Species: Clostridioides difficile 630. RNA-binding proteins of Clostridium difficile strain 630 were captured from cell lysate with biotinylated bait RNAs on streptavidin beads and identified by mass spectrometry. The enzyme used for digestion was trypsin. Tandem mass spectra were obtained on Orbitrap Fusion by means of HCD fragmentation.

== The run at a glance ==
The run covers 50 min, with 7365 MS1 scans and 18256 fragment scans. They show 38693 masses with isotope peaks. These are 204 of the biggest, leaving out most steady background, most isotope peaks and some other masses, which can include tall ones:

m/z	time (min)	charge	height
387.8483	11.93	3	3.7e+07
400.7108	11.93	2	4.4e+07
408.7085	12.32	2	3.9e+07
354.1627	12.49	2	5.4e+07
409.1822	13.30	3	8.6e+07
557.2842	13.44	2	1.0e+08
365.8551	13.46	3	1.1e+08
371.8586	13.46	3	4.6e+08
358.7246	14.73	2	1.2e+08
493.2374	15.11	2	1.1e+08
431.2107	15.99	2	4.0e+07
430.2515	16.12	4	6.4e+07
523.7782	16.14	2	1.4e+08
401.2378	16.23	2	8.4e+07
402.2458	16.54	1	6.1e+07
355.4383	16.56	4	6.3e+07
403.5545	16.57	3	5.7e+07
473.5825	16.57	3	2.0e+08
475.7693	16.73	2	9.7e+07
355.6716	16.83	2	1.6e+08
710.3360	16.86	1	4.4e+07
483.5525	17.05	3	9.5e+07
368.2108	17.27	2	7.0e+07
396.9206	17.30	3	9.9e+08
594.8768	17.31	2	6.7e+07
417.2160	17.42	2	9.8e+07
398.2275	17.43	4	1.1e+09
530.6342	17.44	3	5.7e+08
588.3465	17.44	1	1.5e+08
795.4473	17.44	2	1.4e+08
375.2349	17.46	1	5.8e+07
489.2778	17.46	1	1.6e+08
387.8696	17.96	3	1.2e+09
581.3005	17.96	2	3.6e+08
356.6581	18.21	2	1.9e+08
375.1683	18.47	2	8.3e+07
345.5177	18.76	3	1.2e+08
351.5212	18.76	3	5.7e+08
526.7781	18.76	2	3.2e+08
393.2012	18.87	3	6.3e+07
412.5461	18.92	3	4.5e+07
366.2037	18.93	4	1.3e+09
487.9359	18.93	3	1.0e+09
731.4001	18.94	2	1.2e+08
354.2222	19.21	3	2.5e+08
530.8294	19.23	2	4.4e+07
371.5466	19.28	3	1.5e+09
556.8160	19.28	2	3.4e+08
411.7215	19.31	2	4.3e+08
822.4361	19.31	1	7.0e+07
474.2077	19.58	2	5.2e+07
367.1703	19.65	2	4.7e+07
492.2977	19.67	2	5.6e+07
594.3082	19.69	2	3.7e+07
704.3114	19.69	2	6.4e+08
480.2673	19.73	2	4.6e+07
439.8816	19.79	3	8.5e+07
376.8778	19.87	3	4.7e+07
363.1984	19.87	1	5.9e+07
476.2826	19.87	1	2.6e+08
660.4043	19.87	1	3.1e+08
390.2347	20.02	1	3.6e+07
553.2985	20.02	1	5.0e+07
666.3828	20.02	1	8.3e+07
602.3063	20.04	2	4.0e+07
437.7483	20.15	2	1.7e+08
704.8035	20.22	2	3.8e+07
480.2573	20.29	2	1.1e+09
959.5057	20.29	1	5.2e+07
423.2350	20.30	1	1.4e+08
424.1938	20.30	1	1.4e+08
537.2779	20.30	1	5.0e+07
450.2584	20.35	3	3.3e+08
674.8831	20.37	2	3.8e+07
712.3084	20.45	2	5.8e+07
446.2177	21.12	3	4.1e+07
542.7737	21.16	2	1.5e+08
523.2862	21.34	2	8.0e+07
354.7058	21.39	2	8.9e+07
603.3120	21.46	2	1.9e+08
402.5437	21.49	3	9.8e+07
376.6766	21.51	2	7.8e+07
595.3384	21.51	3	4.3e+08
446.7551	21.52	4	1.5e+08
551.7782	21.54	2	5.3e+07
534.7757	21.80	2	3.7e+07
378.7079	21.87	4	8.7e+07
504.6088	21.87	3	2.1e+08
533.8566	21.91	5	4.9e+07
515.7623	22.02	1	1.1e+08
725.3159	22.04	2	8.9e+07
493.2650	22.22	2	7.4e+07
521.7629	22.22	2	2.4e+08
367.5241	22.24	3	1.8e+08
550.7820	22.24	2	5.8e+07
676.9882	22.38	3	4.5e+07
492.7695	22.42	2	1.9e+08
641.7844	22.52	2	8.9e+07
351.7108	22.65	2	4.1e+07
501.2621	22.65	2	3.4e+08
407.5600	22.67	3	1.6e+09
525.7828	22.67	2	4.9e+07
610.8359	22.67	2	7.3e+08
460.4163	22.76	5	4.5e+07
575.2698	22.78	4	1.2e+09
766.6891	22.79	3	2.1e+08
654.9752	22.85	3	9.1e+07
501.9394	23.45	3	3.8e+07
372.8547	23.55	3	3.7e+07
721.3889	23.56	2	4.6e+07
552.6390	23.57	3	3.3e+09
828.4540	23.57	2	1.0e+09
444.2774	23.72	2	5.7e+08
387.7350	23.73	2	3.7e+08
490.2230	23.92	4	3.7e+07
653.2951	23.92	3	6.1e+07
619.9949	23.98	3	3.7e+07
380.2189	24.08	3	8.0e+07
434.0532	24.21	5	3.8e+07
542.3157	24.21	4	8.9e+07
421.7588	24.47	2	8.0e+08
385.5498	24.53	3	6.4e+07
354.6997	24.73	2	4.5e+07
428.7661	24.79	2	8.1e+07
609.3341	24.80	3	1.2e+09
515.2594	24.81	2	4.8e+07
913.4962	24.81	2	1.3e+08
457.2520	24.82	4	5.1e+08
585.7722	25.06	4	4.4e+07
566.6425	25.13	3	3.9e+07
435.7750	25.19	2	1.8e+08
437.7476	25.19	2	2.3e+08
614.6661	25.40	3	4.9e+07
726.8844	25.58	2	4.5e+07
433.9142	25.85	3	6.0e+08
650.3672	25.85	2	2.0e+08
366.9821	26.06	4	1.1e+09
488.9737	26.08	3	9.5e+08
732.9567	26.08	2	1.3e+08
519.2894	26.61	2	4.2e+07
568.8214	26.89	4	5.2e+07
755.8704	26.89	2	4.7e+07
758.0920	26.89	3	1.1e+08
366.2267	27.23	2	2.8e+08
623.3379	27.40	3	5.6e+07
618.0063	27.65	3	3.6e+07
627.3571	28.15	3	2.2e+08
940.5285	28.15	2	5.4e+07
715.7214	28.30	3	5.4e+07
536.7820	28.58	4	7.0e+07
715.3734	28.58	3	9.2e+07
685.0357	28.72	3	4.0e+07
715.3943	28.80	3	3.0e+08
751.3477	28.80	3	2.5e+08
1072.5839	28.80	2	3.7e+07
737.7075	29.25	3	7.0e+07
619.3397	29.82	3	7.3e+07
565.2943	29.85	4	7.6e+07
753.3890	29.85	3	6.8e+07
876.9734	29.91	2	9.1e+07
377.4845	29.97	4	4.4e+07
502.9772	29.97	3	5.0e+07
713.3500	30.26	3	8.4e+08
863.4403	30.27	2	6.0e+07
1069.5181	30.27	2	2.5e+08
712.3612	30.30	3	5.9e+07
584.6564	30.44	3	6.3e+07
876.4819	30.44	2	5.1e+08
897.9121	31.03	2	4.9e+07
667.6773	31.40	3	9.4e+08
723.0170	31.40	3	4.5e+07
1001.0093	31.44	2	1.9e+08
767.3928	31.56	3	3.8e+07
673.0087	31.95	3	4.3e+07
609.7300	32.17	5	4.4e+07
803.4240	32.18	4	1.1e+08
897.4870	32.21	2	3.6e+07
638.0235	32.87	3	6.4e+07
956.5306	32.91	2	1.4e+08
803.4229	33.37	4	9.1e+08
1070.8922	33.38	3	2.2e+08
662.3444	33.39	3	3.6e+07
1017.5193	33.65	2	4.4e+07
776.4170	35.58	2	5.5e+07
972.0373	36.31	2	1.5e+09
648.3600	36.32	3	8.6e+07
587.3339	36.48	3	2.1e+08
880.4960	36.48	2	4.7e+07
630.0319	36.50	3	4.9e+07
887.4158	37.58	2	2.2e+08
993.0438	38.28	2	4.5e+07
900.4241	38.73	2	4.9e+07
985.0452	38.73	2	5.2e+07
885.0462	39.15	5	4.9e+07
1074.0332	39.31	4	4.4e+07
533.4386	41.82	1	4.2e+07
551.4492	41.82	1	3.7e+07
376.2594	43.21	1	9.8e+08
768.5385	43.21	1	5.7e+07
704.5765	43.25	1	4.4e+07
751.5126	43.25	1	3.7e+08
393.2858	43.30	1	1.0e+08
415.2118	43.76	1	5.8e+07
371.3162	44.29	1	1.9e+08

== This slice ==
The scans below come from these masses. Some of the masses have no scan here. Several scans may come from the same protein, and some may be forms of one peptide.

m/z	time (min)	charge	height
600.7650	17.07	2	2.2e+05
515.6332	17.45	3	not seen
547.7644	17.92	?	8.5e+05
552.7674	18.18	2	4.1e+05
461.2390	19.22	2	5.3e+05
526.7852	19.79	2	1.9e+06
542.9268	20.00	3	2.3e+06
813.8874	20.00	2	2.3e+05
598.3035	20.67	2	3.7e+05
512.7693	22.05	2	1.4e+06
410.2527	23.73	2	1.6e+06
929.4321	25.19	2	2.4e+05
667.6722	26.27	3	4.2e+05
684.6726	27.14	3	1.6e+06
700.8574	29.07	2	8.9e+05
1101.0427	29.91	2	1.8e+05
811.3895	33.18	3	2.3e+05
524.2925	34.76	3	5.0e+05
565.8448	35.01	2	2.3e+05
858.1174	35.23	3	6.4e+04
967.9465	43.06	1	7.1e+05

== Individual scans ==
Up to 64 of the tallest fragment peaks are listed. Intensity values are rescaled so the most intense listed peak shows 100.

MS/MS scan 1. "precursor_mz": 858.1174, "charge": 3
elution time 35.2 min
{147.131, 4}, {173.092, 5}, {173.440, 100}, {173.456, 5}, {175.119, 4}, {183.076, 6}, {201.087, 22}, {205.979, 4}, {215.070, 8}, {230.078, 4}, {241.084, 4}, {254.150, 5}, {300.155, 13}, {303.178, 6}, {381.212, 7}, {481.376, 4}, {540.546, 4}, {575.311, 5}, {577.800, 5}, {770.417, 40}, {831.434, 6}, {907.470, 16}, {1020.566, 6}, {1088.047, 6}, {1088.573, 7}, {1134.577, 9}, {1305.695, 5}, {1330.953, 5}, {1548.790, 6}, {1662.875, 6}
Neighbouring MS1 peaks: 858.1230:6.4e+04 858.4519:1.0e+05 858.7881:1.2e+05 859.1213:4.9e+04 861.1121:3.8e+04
Peak assignments: y1 +R at 175.119 | y2 +Q at 303.178 | y6 at 770.417 | y7 +H at 907.470 | y8 +L at 1020.566 | y13 at 1548.790 | y14^2 +L at 831.434 | b2 +EA at 201.087 | b3 +V at 300.155 | b2-H2O at 183.076 | b4-H2O at 381.212 | a2 at 173.092 | ND internal at 230.078
Suggested sequence: EAVVALNDVLDEGLNLHPLQEQR
Confidence in the match: 0.90
Competing matches: none found

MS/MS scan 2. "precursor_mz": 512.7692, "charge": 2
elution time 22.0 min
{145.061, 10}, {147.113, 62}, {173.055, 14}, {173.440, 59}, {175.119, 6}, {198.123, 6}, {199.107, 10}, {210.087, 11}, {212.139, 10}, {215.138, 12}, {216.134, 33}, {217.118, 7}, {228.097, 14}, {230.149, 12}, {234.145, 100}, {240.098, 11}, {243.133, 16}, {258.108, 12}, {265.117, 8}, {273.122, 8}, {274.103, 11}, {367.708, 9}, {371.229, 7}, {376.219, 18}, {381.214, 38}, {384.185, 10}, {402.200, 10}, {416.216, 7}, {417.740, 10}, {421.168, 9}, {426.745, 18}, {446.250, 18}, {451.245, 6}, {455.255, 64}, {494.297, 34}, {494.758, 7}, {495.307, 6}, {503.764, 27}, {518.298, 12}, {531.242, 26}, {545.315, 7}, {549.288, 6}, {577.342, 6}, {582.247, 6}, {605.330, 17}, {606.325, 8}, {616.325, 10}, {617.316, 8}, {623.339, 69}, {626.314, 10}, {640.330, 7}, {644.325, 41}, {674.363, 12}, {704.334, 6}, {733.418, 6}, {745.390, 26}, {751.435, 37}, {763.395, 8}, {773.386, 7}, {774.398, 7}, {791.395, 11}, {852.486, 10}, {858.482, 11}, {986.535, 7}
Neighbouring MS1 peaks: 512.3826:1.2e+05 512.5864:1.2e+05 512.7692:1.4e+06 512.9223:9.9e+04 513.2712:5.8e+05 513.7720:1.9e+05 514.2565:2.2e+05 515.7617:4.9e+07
Peak assignments: y1 +K at 147.113 | y2 +S at 234.145 | y3 +F at 381.214 | y4 +L at 494.297 | y5 +E at 623.339 | y6 +K at 751.435 | y6^2 at 376.219 | y7 +T at 852.486 | y7^2 at 426.745 | y8^2 +G at 455.255 | b2 +DG at 173.055 | b3 +T at 274.103 | b4 +K at 402.200 | b5 +E at 531.242 | b6 +L at 644.325 | b7 +F at 791.395 | y2-H2O at 216.134 | y2-NH3 at 217.118 | y5-H2O at 605.330 | y6-H2O at 733.418 | y6-NH3^2 at 367.708 | y7-H2O^2 at 417.740 | y8-H2O^2 at 446.250 | b4-H2O at 384.185 | b6-H2O at 626.314 | b7-H2O at 773.386 | a2 at 145.061 | a6 at 616.325 | a7 at 763.395 | parent-H2O^2 at 503.764 | TK-H2O internal at 212.139 | EL-CO internal at 215.138 | TK internal at 230.149 | EL internal at 243.133 | KEL internal at 371.229 | GTKE internal at 416.216 | KELF internal at 518.298
Suggested sequence: DGTKELFSK
Confidence in the match: 0.99
Competing matches: none found

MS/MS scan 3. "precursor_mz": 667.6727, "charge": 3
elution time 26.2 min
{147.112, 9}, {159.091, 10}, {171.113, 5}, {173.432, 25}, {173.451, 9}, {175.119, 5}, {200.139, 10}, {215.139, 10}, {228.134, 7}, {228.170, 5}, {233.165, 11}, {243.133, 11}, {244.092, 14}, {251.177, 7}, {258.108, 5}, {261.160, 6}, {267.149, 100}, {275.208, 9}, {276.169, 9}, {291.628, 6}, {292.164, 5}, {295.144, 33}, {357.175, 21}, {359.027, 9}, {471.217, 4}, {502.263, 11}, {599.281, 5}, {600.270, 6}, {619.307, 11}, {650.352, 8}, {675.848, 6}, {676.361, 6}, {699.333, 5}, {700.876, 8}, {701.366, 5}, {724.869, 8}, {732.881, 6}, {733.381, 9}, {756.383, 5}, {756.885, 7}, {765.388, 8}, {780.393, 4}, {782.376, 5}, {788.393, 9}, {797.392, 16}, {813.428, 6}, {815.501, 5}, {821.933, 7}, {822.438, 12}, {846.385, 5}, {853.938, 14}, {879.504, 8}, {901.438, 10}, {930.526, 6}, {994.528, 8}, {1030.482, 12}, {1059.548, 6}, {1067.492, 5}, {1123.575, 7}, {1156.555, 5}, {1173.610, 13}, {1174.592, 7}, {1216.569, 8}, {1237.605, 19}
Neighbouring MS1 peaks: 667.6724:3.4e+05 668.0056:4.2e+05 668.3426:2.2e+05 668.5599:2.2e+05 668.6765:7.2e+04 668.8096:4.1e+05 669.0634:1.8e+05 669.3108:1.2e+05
Peak assignments: y1 +K at 147.112 | y2 +K at 275.208 | y4^2 +M(ox)V at 261.160 | y5 +E at 650.352 | y7 +TK at 879.504 | y8 +D at 994.528 | y9 +E at 1123.575 | y10 +N at 1237.605 | y10^2 at 619.307 | y11^2 +L at 675.848 | y12^2 +N at 732.881 | y13^2 +E at 797.392 | y14^2 +I at 853.938 | b2 +FF at 295.144 | y7-CH4SO at 815.501 | y8-CH4SO at 930.526 | y10-CH4SO at 1173.610 | y12-CH4SO^2 at 700.876 | y13-CH4SO^2 at 765.388 | y13-H2O^2 at 788.393 | y14-CH4SO^2 at 821.933 | a2 at 267.149 | NL-CO internal at 200.139 | IE-CO internal at 215.139 | NL internal at 228.134 | VK internal at 228.170 | IE internal at 243.133 | EN internal at 244.092 | IEN internal at 357.175 | ENLN internal at 471.217 | y12^2 M+1 at 733.381 | y14-CH4SO^2 M+1 at 822.438
Suggested sequence: FFIENLNEDTKEM(ox)VKK
Confidence in the match: 0.99
Competing matches: none found

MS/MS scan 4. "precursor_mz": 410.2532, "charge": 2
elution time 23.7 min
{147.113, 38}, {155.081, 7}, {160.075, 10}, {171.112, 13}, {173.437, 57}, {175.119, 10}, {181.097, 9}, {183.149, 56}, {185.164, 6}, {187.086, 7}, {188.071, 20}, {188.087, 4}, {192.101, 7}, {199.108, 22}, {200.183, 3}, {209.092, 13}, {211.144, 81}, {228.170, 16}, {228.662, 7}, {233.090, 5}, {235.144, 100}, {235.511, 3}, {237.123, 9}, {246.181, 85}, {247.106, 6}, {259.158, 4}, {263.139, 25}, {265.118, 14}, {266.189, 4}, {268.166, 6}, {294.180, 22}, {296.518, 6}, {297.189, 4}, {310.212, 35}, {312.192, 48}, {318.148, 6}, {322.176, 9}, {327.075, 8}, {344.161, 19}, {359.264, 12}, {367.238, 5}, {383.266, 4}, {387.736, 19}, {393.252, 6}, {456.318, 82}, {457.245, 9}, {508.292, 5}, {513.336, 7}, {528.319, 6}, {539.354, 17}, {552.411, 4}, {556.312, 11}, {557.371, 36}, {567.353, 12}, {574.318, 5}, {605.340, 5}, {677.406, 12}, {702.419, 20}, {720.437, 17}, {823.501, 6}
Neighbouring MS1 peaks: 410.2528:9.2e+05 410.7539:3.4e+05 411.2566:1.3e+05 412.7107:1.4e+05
Peak assignments: y1 +K at 147.113 | y2 +V at 246.181 | y3 +I at 359.264 | y4 +P at 456.318 | y4^2 at 228.662 | y5 +T at 557.371 | y6 +Y at 720.437 | b2 +VY at 263.139 | b5 +TPI at 574.318 | y2-H2O at 228.170 | y5-H2O at 539.354 | y6-H2O at 702.419 | b5-H2O at 556.312 | a2 at 235.144 | TP-CO internal at 171.112 | TP-H2O internal at 181.097 | PI-CO internal at 183.149 | TP internal at 199.108 | PI internal at 211.144 | YT-CO internal at 237.123 | YT-H2O internal at 247.106 | YT internal at 265.118 | TPI-H2O internal at 294.180 | PIV internal at 310.212 | TPI internal at 312.192
Suggested sequence: VYTPIVK
Confidence in the match: 0.99
Competing matches: none found

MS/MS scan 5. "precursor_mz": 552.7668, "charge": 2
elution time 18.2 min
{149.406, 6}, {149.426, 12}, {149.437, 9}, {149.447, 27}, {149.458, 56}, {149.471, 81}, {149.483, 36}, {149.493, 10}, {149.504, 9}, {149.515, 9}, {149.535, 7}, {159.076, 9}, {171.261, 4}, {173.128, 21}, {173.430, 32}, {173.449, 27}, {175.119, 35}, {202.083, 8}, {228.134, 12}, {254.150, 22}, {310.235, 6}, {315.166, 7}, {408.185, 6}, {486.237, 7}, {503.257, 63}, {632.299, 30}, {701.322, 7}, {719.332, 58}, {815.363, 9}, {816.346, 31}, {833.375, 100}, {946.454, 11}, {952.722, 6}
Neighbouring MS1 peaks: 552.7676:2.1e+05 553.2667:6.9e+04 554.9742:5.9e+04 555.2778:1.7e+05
Peak assignments: y1 +R at 175.119 | y5 at 503.257 | y6 +E at 632.299 | y7 +S at 719.332 | y8 +N at 833.375 | y9 +I at 946.454 | b2 +AS at 159.076 | y7-H2O at 701.322 | y8-H2O at 815.363 | y8-NH3 at 816.346 | y8-H2O^2 at 408.185 | b3-H2O at 254.150 | NS internal at 202.083 | IN internal at 228.134 | SIN internal at 315.166
Suggested sequence: ASINSEGGVDR
Confidence in the match: 0.99
Competing matches: none found

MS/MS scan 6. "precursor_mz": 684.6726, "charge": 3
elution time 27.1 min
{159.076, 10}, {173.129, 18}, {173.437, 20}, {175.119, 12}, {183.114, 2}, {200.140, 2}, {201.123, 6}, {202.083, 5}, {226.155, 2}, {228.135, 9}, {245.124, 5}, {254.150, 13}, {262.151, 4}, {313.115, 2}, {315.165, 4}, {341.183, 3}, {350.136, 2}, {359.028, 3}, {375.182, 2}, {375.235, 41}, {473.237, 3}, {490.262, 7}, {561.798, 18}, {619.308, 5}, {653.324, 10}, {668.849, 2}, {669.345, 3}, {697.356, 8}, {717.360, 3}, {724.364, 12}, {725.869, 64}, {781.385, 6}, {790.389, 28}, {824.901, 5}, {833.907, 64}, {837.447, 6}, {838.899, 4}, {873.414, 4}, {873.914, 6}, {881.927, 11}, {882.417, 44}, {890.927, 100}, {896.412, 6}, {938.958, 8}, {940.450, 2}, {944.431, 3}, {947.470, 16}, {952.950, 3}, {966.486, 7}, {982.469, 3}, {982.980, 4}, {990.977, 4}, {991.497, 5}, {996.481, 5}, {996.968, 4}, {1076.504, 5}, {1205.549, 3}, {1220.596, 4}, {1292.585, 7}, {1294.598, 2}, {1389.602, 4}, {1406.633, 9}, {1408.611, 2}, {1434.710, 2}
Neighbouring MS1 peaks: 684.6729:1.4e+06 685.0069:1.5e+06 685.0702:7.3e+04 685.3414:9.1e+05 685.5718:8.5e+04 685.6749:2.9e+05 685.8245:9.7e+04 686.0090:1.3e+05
Peak assignments: y1 +R at 175.119 | y2 +S at 262.151 | y3 +I at 375.235 | y4 +D at 490.262 | y5 +Y at 653.324 | y6 +A at 724.364 | y7 +L at 837.447 | y8 +E at 966.486 | y9^2 +R at 561.798 | y10^2 +D at 619.308 | y11^2 +V at 668.849 | y12^2 +G at 697.356 | y13^2 +G at 725.869 | y14^2 +E at 790.389 | y15^2 +S at 833.907 | y16^2 +N at 890.927 | y17^2 +I at 947.470 | y18^2 +S at 990.977 | b2 +AS at 159.076 | b5 +INS at 473.237 | y2-NH3 at 245.124 | y10-NH3 at 1220.596 | y13-NH3^2 at 717.360 | y14-H2O^2 at 781.385 | y15-H2O^2 at 824.901 | y16-H2O^2 at 881.927 | y16-NH3^2 at 882.417 | y17-NH3^2 at 938.958 | y18-NH3^2 at 982.469 | b3-H2O at 254.150 | SI-CO internal at 173.129 | SI-H2O internal at 183.114 | IN-CO internal at 200.140 | SI internal at 201.123 | NS internal at 202.083 | IN internal at 228.135 | SIN internal at 315.165 | AYD internal at 350.136 | y11^2 M+1 at 669.345
Suggested sequence: ASINSEGGVDRELAYDISR
Confidence in the match: 0.99
Competing matches: none found

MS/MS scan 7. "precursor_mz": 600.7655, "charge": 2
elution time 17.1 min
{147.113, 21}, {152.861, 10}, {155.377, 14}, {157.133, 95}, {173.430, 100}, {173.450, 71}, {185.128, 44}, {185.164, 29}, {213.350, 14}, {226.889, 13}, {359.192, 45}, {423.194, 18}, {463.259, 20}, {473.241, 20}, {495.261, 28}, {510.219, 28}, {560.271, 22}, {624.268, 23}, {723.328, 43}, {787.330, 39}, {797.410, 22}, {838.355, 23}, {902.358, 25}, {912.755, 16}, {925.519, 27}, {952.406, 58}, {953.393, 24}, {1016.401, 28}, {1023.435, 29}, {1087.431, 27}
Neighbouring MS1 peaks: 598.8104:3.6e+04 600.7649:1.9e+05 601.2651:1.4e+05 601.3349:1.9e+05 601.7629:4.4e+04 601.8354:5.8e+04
Peak assignments: y1 +K at 147.113 | y3 +M(ox)E at 423.194 | y4 +S at 510.219 | y5 +N at 624.268 | y6 +Y at 787.330 | y7 +D at 902.358 | y8 +N at 1016.401 | y9 +A at 1087.431 | b2 +IA at 185.128 | y3-CH4SO at 359.192 | y5-CH4SO at 560.271 | y6-CH4SO at 723.328 | y7-CH4SO at 838.355 | y8-CH4SO at 952.406 | y9-CH4SO at 1023.435 | a2 at 157.133
Suggested sequence: IANDYNSM(ox)EK
Confidence in the match: 0.99
Competing matches: none found

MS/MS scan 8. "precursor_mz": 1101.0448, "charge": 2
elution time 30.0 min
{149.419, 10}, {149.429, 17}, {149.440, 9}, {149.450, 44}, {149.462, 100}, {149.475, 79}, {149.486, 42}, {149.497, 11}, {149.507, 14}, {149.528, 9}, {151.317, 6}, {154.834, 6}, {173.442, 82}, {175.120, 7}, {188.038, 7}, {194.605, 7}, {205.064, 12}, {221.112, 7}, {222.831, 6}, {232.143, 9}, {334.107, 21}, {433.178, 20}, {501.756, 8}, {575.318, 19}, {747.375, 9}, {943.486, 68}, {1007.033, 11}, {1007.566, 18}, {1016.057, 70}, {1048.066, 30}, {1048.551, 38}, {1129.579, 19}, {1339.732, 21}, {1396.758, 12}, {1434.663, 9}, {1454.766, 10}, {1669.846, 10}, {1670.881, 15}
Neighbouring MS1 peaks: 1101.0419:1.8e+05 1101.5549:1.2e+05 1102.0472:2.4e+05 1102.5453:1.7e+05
Peak assignments: y1 +R at 175.120 | y2 +G at 232.143 | y5 +ETL at 575.318 | y7 +GD at 747.375 | y9 +PV at 943.486 | y11 +SV at 1129.579 | y13 +PI at 1339.732 | y14 +G at 1396.758 | y17 +DTG at 1669.846 | b2 +GM(ox) at 205.064 | b3 +E at 334.107 | b4 +V at 433.178
Suggested sequence: GM(ox)EVVDTGGPISVPVGDETLGR
Confidence in the match: 0.99
Competing matches: none found

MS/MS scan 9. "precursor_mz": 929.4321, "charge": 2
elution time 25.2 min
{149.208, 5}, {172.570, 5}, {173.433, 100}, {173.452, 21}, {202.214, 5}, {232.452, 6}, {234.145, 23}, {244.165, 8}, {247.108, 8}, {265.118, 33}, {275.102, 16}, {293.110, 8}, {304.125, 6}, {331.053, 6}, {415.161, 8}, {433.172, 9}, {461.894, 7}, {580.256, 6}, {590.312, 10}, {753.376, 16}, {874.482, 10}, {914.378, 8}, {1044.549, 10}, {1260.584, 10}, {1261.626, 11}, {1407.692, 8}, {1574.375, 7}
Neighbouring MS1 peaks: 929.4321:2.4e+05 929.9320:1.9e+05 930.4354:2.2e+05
Peak assignments: y2 +SK at 234.145 | y5 +ENI at 590.312 | y6 +Y at 753.376 | y8 +YK at 1044.549 | y11 +FSE at 1407.692 | b2 +EY at 293.110 | b2-H2O at 275.102 | b4-H2O at 433.172 | a2 at 265.118
Suggested sequence: EYGTFSEYKYENISK
Confidence in the match: 0.90
Competing matches: none found

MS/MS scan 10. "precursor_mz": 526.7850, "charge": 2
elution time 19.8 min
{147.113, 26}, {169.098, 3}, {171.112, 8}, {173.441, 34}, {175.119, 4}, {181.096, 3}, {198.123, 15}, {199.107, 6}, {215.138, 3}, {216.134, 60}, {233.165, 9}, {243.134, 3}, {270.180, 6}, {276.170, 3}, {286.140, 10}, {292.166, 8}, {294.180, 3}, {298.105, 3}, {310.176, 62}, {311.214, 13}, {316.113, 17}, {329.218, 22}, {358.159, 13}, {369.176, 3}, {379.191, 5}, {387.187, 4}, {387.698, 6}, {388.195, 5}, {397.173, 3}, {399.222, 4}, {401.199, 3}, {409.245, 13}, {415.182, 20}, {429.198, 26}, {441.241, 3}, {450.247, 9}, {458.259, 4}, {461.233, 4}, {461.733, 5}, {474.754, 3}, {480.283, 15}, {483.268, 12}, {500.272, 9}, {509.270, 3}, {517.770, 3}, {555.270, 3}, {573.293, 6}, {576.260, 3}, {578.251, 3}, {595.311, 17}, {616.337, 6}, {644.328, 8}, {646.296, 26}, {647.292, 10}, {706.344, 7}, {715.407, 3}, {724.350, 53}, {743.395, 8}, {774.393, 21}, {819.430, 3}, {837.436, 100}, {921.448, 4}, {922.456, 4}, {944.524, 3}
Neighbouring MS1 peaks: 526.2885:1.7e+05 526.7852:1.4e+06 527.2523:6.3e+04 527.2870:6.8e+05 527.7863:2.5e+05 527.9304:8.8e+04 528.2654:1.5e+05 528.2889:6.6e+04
Peak assignments: y1 +K at 147.113 | y2 +Y at 310.176 | y3 +V at 409.245 | y4 +A at 480.283 | y5 +D at 595.311 | y6 +E at 724.350 | y7 +I at 837.436 | y8^2 +K at 483.268 | b2 +SK at 216.134 | b3 +I at 329.218 | b4 +E at 458.259 | b5 +D at 573.293 | b6 +A at 644.328 | b7 +V at 743.395 | y2-H2O at 292.166 | y6-H2O at 706.344 | y7-H2O at 819.430 | y8-NH3^2 at 474.754 | b2-H2O at 198.123 | b2-NH3 at 199.107 | b4-NH3 at 441.241 | b5-H2O at 555.270 | AV internal at 171.112 | IE-CO internal at 215.138 | IE internal at 243.134 | DAV internal at 286.140 | EDA-H2O internal at 298.105 | EDA internal at 316.113 | IED internal at 358.159 | EDAV internal at 415.182 | IEDA internal at 429.198
Suggested sequence: SKIEDAVYK
Confidence in the match: 0.99
Competing matches: none found

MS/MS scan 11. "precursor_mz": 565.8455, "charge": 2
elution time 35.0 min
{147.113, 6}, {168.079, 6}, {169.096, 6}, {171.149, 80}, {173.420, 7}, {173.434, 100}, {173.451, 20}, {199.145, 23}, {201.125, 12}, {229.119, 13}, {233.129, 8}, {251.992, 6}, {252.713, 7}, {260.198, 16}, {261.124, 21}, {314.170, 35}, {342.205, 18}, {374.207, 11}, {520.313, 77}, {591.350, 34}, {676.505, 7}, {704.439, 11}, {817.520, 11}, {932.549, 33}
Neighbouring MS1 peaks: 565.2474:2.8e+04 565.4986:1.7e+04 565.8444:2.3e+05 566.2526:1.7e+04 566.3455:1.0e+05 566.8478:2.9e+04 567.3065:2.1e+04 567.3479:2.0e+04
Peak assignments: y1 +K at 147.113 | y2 +L at 260.198 | y4 +PY at 520.313 | y5 +A at 591.350 | y6 +L at 704.439 | y7 +L at 817.520 | y8 +D at 932.549 | b2 +VV at 199.145 | b3 +D at 314.170 | a2 at 171.149 | AP internal at 169.096 | DL-CO internal at 201.125 | DL internal at 229.119 | PY-CO internal at 233.129 | PY internal at 261.124 | DLL internal at 342.205 | PYL internal at 374.207
Suggested sequence: VVDLLAPYLK
Confidence in the match: 0.99
Competing matches: none found

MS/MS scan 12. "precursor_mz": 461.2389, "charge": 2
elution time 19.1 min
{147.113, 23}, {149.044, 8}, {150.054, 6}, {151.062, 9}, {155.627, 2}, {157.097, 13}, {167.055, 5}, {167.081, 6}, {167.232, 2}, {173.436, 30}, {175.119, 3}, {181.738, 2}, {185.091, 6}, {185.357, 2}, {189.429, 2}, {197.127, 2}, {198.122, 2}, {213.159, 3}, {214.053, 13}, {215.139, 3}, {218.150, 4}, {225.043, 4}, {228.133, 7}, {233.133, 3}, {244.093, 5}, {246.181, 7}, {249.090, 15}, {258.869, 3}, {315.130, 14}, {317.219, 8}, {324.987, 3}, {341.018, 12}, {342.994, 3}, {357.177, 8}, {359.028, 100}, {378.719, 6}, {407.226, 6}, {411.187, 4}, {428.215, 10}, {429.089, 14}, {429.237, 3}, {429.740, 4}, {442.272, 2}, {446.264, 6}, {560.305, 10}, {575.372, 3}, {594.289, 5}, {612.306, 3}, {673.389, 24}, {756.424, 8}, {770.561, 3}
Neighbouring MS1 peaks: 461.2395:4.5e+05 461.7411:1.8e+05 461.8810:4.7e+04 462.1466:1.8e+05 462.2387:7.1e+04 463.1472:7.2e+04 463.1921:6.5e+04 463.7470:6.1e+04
Peak assignments: y1 +K at 147.113 | y2 +V at 246.181 | y3 +A at 317.219 | y4 +E at 446.264 | y5 +N at 560.305 | y6 +L at 673.389 | b2 +TM(ox) at 249.090 | y4-NH3 at 429.237 | y7-CH4SO at 756.424 | b2-CH4SO at 185.091 | NEA internal at 315.130 | LNE internal at 357.177 | LNEA internal at 428.215
Suggested sequence: TM(ox)LNEAVK
Confidence in the match: 0.99
Competing matches: none found

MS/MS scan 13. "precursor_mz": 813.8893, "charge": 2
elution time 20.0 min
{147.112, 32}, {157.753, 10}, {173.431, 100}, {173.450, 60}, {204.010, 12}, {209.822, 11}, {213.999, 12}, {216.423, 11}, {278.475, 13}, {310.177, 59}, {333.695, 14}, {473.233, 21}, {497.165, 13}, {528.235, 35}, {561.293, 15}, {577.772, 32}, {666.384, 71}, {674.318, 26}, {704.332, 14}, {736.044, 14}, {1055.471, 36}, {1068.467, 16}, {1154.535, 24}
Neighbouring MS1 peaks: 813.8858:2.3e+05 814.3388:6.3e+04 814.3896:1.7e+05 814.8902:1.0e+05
Peak assignments: y1 +K at 147.112 | y2 +Y at 310.177 | y3 +Y at 473.233 | y8 at 1068.467 | b9 at 1055.471 | b9^2 at 528.235 | b10 +V at 1154.535 | b10^2 at 577.772 | HDED internal at 497.165
Suggested sequence: KTESLHDEDVYYK
Confidence in the match: 0.90
Competing matches: none found

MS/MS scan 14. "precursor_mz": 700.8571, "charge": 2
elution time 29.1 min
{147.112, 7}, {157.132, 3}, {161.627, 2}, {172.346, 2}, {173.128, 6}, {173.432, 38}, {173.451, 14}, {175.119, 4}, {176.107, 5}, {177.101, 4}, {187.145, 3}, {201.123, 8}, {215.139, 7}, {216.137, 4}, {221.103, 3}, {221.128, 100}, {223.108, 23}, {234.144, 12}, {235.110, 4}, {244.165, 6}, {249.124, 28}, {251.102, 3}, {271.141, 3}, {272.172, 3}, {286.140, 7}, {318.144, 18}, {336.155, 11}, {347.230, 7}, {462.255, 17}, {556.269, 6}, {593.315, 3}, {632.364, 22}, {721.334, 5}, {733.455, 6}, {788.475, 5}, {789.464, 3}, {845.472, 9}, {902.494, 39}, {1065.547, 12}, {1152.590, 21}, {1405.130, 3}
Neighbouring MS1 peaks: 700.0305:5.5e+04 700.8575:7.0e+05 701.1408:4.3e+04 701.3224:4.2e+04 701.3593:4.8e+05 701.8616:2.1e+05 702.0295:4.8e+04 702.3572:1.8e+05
Peak assignments: y1 +K at 147.112 | y2 +S at 234.144 | y3 +I at 347.230 | y4 +D at 462.255 | y6 +GI at 632.364 | y9 +GGV at 845.472 | y10 +G at 902.494 | y11 +Y at 1065.547 | y12 +S at 1152.590 | b2 +TF at 249.124 | b3 +S at 336.155 | y2-H2O at 216.137 | b3-H2O at 318.144 | a2 at 221.128 | IS-CO internal at 173.128 | IS internal at 201.123 | SY-CO internal at 223.108 | FS internal at 235.110 | SY internal at 251.102 | GGGV internal at 271.141 | GID internal at 286.140
Suggested sequence: TFSYGGGVGIDISK
Confidence in the match: 0.99
Competing matches: none found

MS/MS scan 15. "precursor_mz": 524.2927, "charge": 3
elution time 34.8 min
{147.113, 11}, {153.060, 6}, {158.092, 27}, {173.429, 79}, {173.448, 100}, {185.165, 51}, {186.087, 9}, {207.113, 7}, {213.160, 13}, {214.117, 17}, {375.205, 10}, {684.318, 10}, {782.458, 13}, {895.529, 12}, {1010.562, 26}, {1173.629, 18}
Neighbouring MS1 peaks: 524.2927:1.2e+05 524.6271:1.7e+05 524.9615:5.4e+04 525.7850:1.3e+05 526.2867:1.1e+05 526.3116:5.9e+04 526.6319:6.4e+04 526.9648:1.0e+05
Peak assignments: y1 +K at 147.113 | y6 at 782.458 | y7 +L at 895.529 | y8 +D at 1010.562 | y9 +Y at 1173.629 | b2 +IV at 213.160 | a2 at 185.165 | LFN internal at 375.205
Suggested sequence: IVNAYDLFNKFVK
Confidence in the match: 0.99
Competing matches: none found

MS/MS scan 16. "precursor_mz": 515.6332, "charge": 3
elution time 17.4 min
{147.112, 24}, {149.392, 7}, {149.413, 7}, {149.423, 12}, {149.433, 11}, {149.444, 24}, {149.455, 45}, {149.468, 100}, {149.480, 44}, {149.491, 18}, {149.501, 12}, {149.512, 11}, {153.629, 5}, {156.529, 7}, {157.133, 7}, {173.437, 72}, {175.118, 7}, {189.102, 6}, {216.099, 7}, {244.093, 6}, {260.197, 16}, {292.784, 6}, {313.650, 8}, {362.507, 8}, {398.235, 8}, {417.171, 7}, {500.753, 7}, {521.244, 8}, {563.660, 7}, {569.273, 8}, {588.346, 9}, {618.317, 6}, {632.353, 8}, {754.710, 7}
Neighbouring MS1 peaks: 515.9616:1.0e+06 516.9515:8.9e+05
Peak assignments: no ion series assigned
Suggested sequence: none found

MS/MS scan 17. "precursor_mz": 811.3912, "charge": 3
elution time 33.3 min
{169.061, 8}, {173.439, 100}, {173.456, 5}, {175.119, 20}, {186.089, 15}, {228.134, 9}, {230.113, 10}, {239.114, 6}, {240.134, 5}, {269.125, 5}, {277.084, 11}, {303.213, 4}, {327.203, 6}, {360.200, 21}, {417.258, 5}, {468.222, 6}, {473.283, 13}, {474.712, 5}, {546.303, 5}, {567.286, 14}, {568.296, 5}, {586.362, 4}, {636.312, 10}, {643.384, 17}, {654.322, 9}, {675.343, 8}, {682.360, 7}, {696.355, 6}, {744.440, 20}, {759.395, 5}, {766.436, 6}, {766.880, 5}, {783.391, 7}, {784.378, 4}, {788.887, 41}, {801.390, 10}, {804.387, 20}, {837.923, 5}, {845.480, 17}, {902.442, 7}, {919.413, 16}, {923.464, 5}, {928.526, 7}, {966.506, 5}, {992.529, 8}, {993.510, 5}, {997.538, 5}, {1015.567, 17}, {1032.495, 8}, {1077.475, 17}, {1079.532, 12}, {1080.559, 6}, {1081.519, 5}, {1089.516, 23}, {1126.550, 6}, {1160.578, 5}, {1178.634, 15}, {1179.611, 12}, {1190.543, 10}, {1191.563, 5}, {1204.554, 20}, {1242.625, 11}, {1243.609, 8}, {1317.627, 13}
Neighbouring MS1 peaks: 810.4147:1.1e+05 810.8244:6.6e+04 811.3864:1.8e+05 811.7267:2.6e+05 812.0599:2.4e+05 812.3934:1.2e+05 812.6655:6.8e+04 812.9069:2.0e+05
Peak assignments: y1 +R at 175.119 | y3 +GQ at 360.200 | y4 +I at 473.283 | y5 +L at 586.362 | y6 +G at 643.384 | y7 +T at 744.440 | y8 +T at 845.480 | y9 +M(ox) at 992.529 | y10 +S at 1079.532 | y11 +Y at 1242.625 | b2 +HT at 239.114 | b5 +TGA at 468.222 | b6 +V at 567.286 | b7 +S at 654.322 | b8 +F at 801.390 | b9^2 +M(ox) at 474.712 | b10 +E at 1077.475 | b11 +L at 1190.543 | y9-CH4SO at 928.526 | b7-H2O at 636.312 | b8-H2O at 783.391 | b11-CH4SO at 1126.550 | GAV internal at 228.134 | TGA internal at 230.113
Suggested sequence: HTTGAVSFM(ox)ELYSM(ox)TTGLIGQR
Confidence in the match: 0.99
Competing matches: none found

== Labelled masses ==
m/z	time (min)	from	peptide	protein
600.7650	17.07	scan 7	IANDYNSM(ox)EK	Vitamin B12-dependent ribonucleotide reductase (Q18BC3)
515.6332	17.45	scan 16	unknown	-
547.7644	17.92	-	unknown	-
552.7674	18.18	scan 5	ASINSEGGVDR	Vitamin B12-dependent ribonucleotide reductase (Q18BC3)
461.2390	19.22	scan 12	TM(ox)LNEAVK	Vitamin B12-dependent ribonucleotide reductase (Q18BC3)
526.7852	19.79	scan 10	SKIEDAVYK	Vitamin B12-dependent ribonucleotide reductase (Q18BC3)
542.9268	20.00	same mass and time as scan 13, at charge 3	KTESLHDEDVYYK	Vitamin B12-dependent ribonucleotide reductase (Q18BC3)
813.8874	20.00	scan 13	KTESLHDEDVYYK	Vitamin B12-dependent ribonucleotide reductase (Q18BC3)
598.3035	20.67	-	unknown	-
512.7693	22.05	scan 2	DGTKELFSK	Vitamin B12-dependent ribonucleotide reductase (Q18BC3)
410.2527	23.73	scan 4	VYTPIVK	Vitamin B12-dependent ribonucleotide reductase (Q18BC3)
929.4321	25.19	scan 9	EYGTFSEYKYENISK	Vitamin B12-dependent ribonucleotide reductase (Q18BC3)
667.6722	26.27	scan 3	FFIENLNEDTKEM(ox)VKK	Vitamin B12-dependent ribonucleotide reductase (Q18BC3)
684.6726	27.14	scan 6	ASINSEGGVDRELAYDISR	Vitamin B12-dependent ribonucleotide reductase (Q18BC3)
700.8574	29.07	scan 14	TFSYGGGVGIDISK	Vitamin B12-dependent ribonucleotide reductase (Q18BC3)
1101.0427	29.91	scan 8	GM(ox)EVVDTGGPISVPVGDETLGR	atpD
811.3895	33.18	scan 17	HTTGAVSFM(ox)ELYSM(ox)TTGLIGQR	Vitamin B12-dependent ribonucleotide reductase (Q18BC3)
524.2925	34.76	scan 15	IVNAYDLFNKFVK	Vitamin B12-dependent ribonucleotide reductase (Q18BC3)
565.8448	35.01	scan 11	VVDLLAPYLK	atpD
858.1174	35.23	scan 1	EAVVALNDVLDEGLNLHPLQEQR	Vitamin B12-dependent ribonucleotide reductase (Q18BC3)
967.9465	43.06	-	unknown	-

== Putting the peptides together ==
- Scans 1, 2, 3, 4, 5, 6, 7, 9, 10, 12, 13, 14, 15 and 17: 14 peptides of Vitamin B12-dependent ribonucleotide reductase (CD630_12610, Q18BC3). These scans cover residues 8-44, 46-55, 188-201, 215-236, 305-317, 396-418, 460-467, 475-489, 492-507 and 545-564 of its 729 residues.
- Scans 8 and 11: 2 peptides of ATP synthase subunit beta (atpD, Q180W5). These scans cover residues 68-89 and 135-144 of its 464 residues.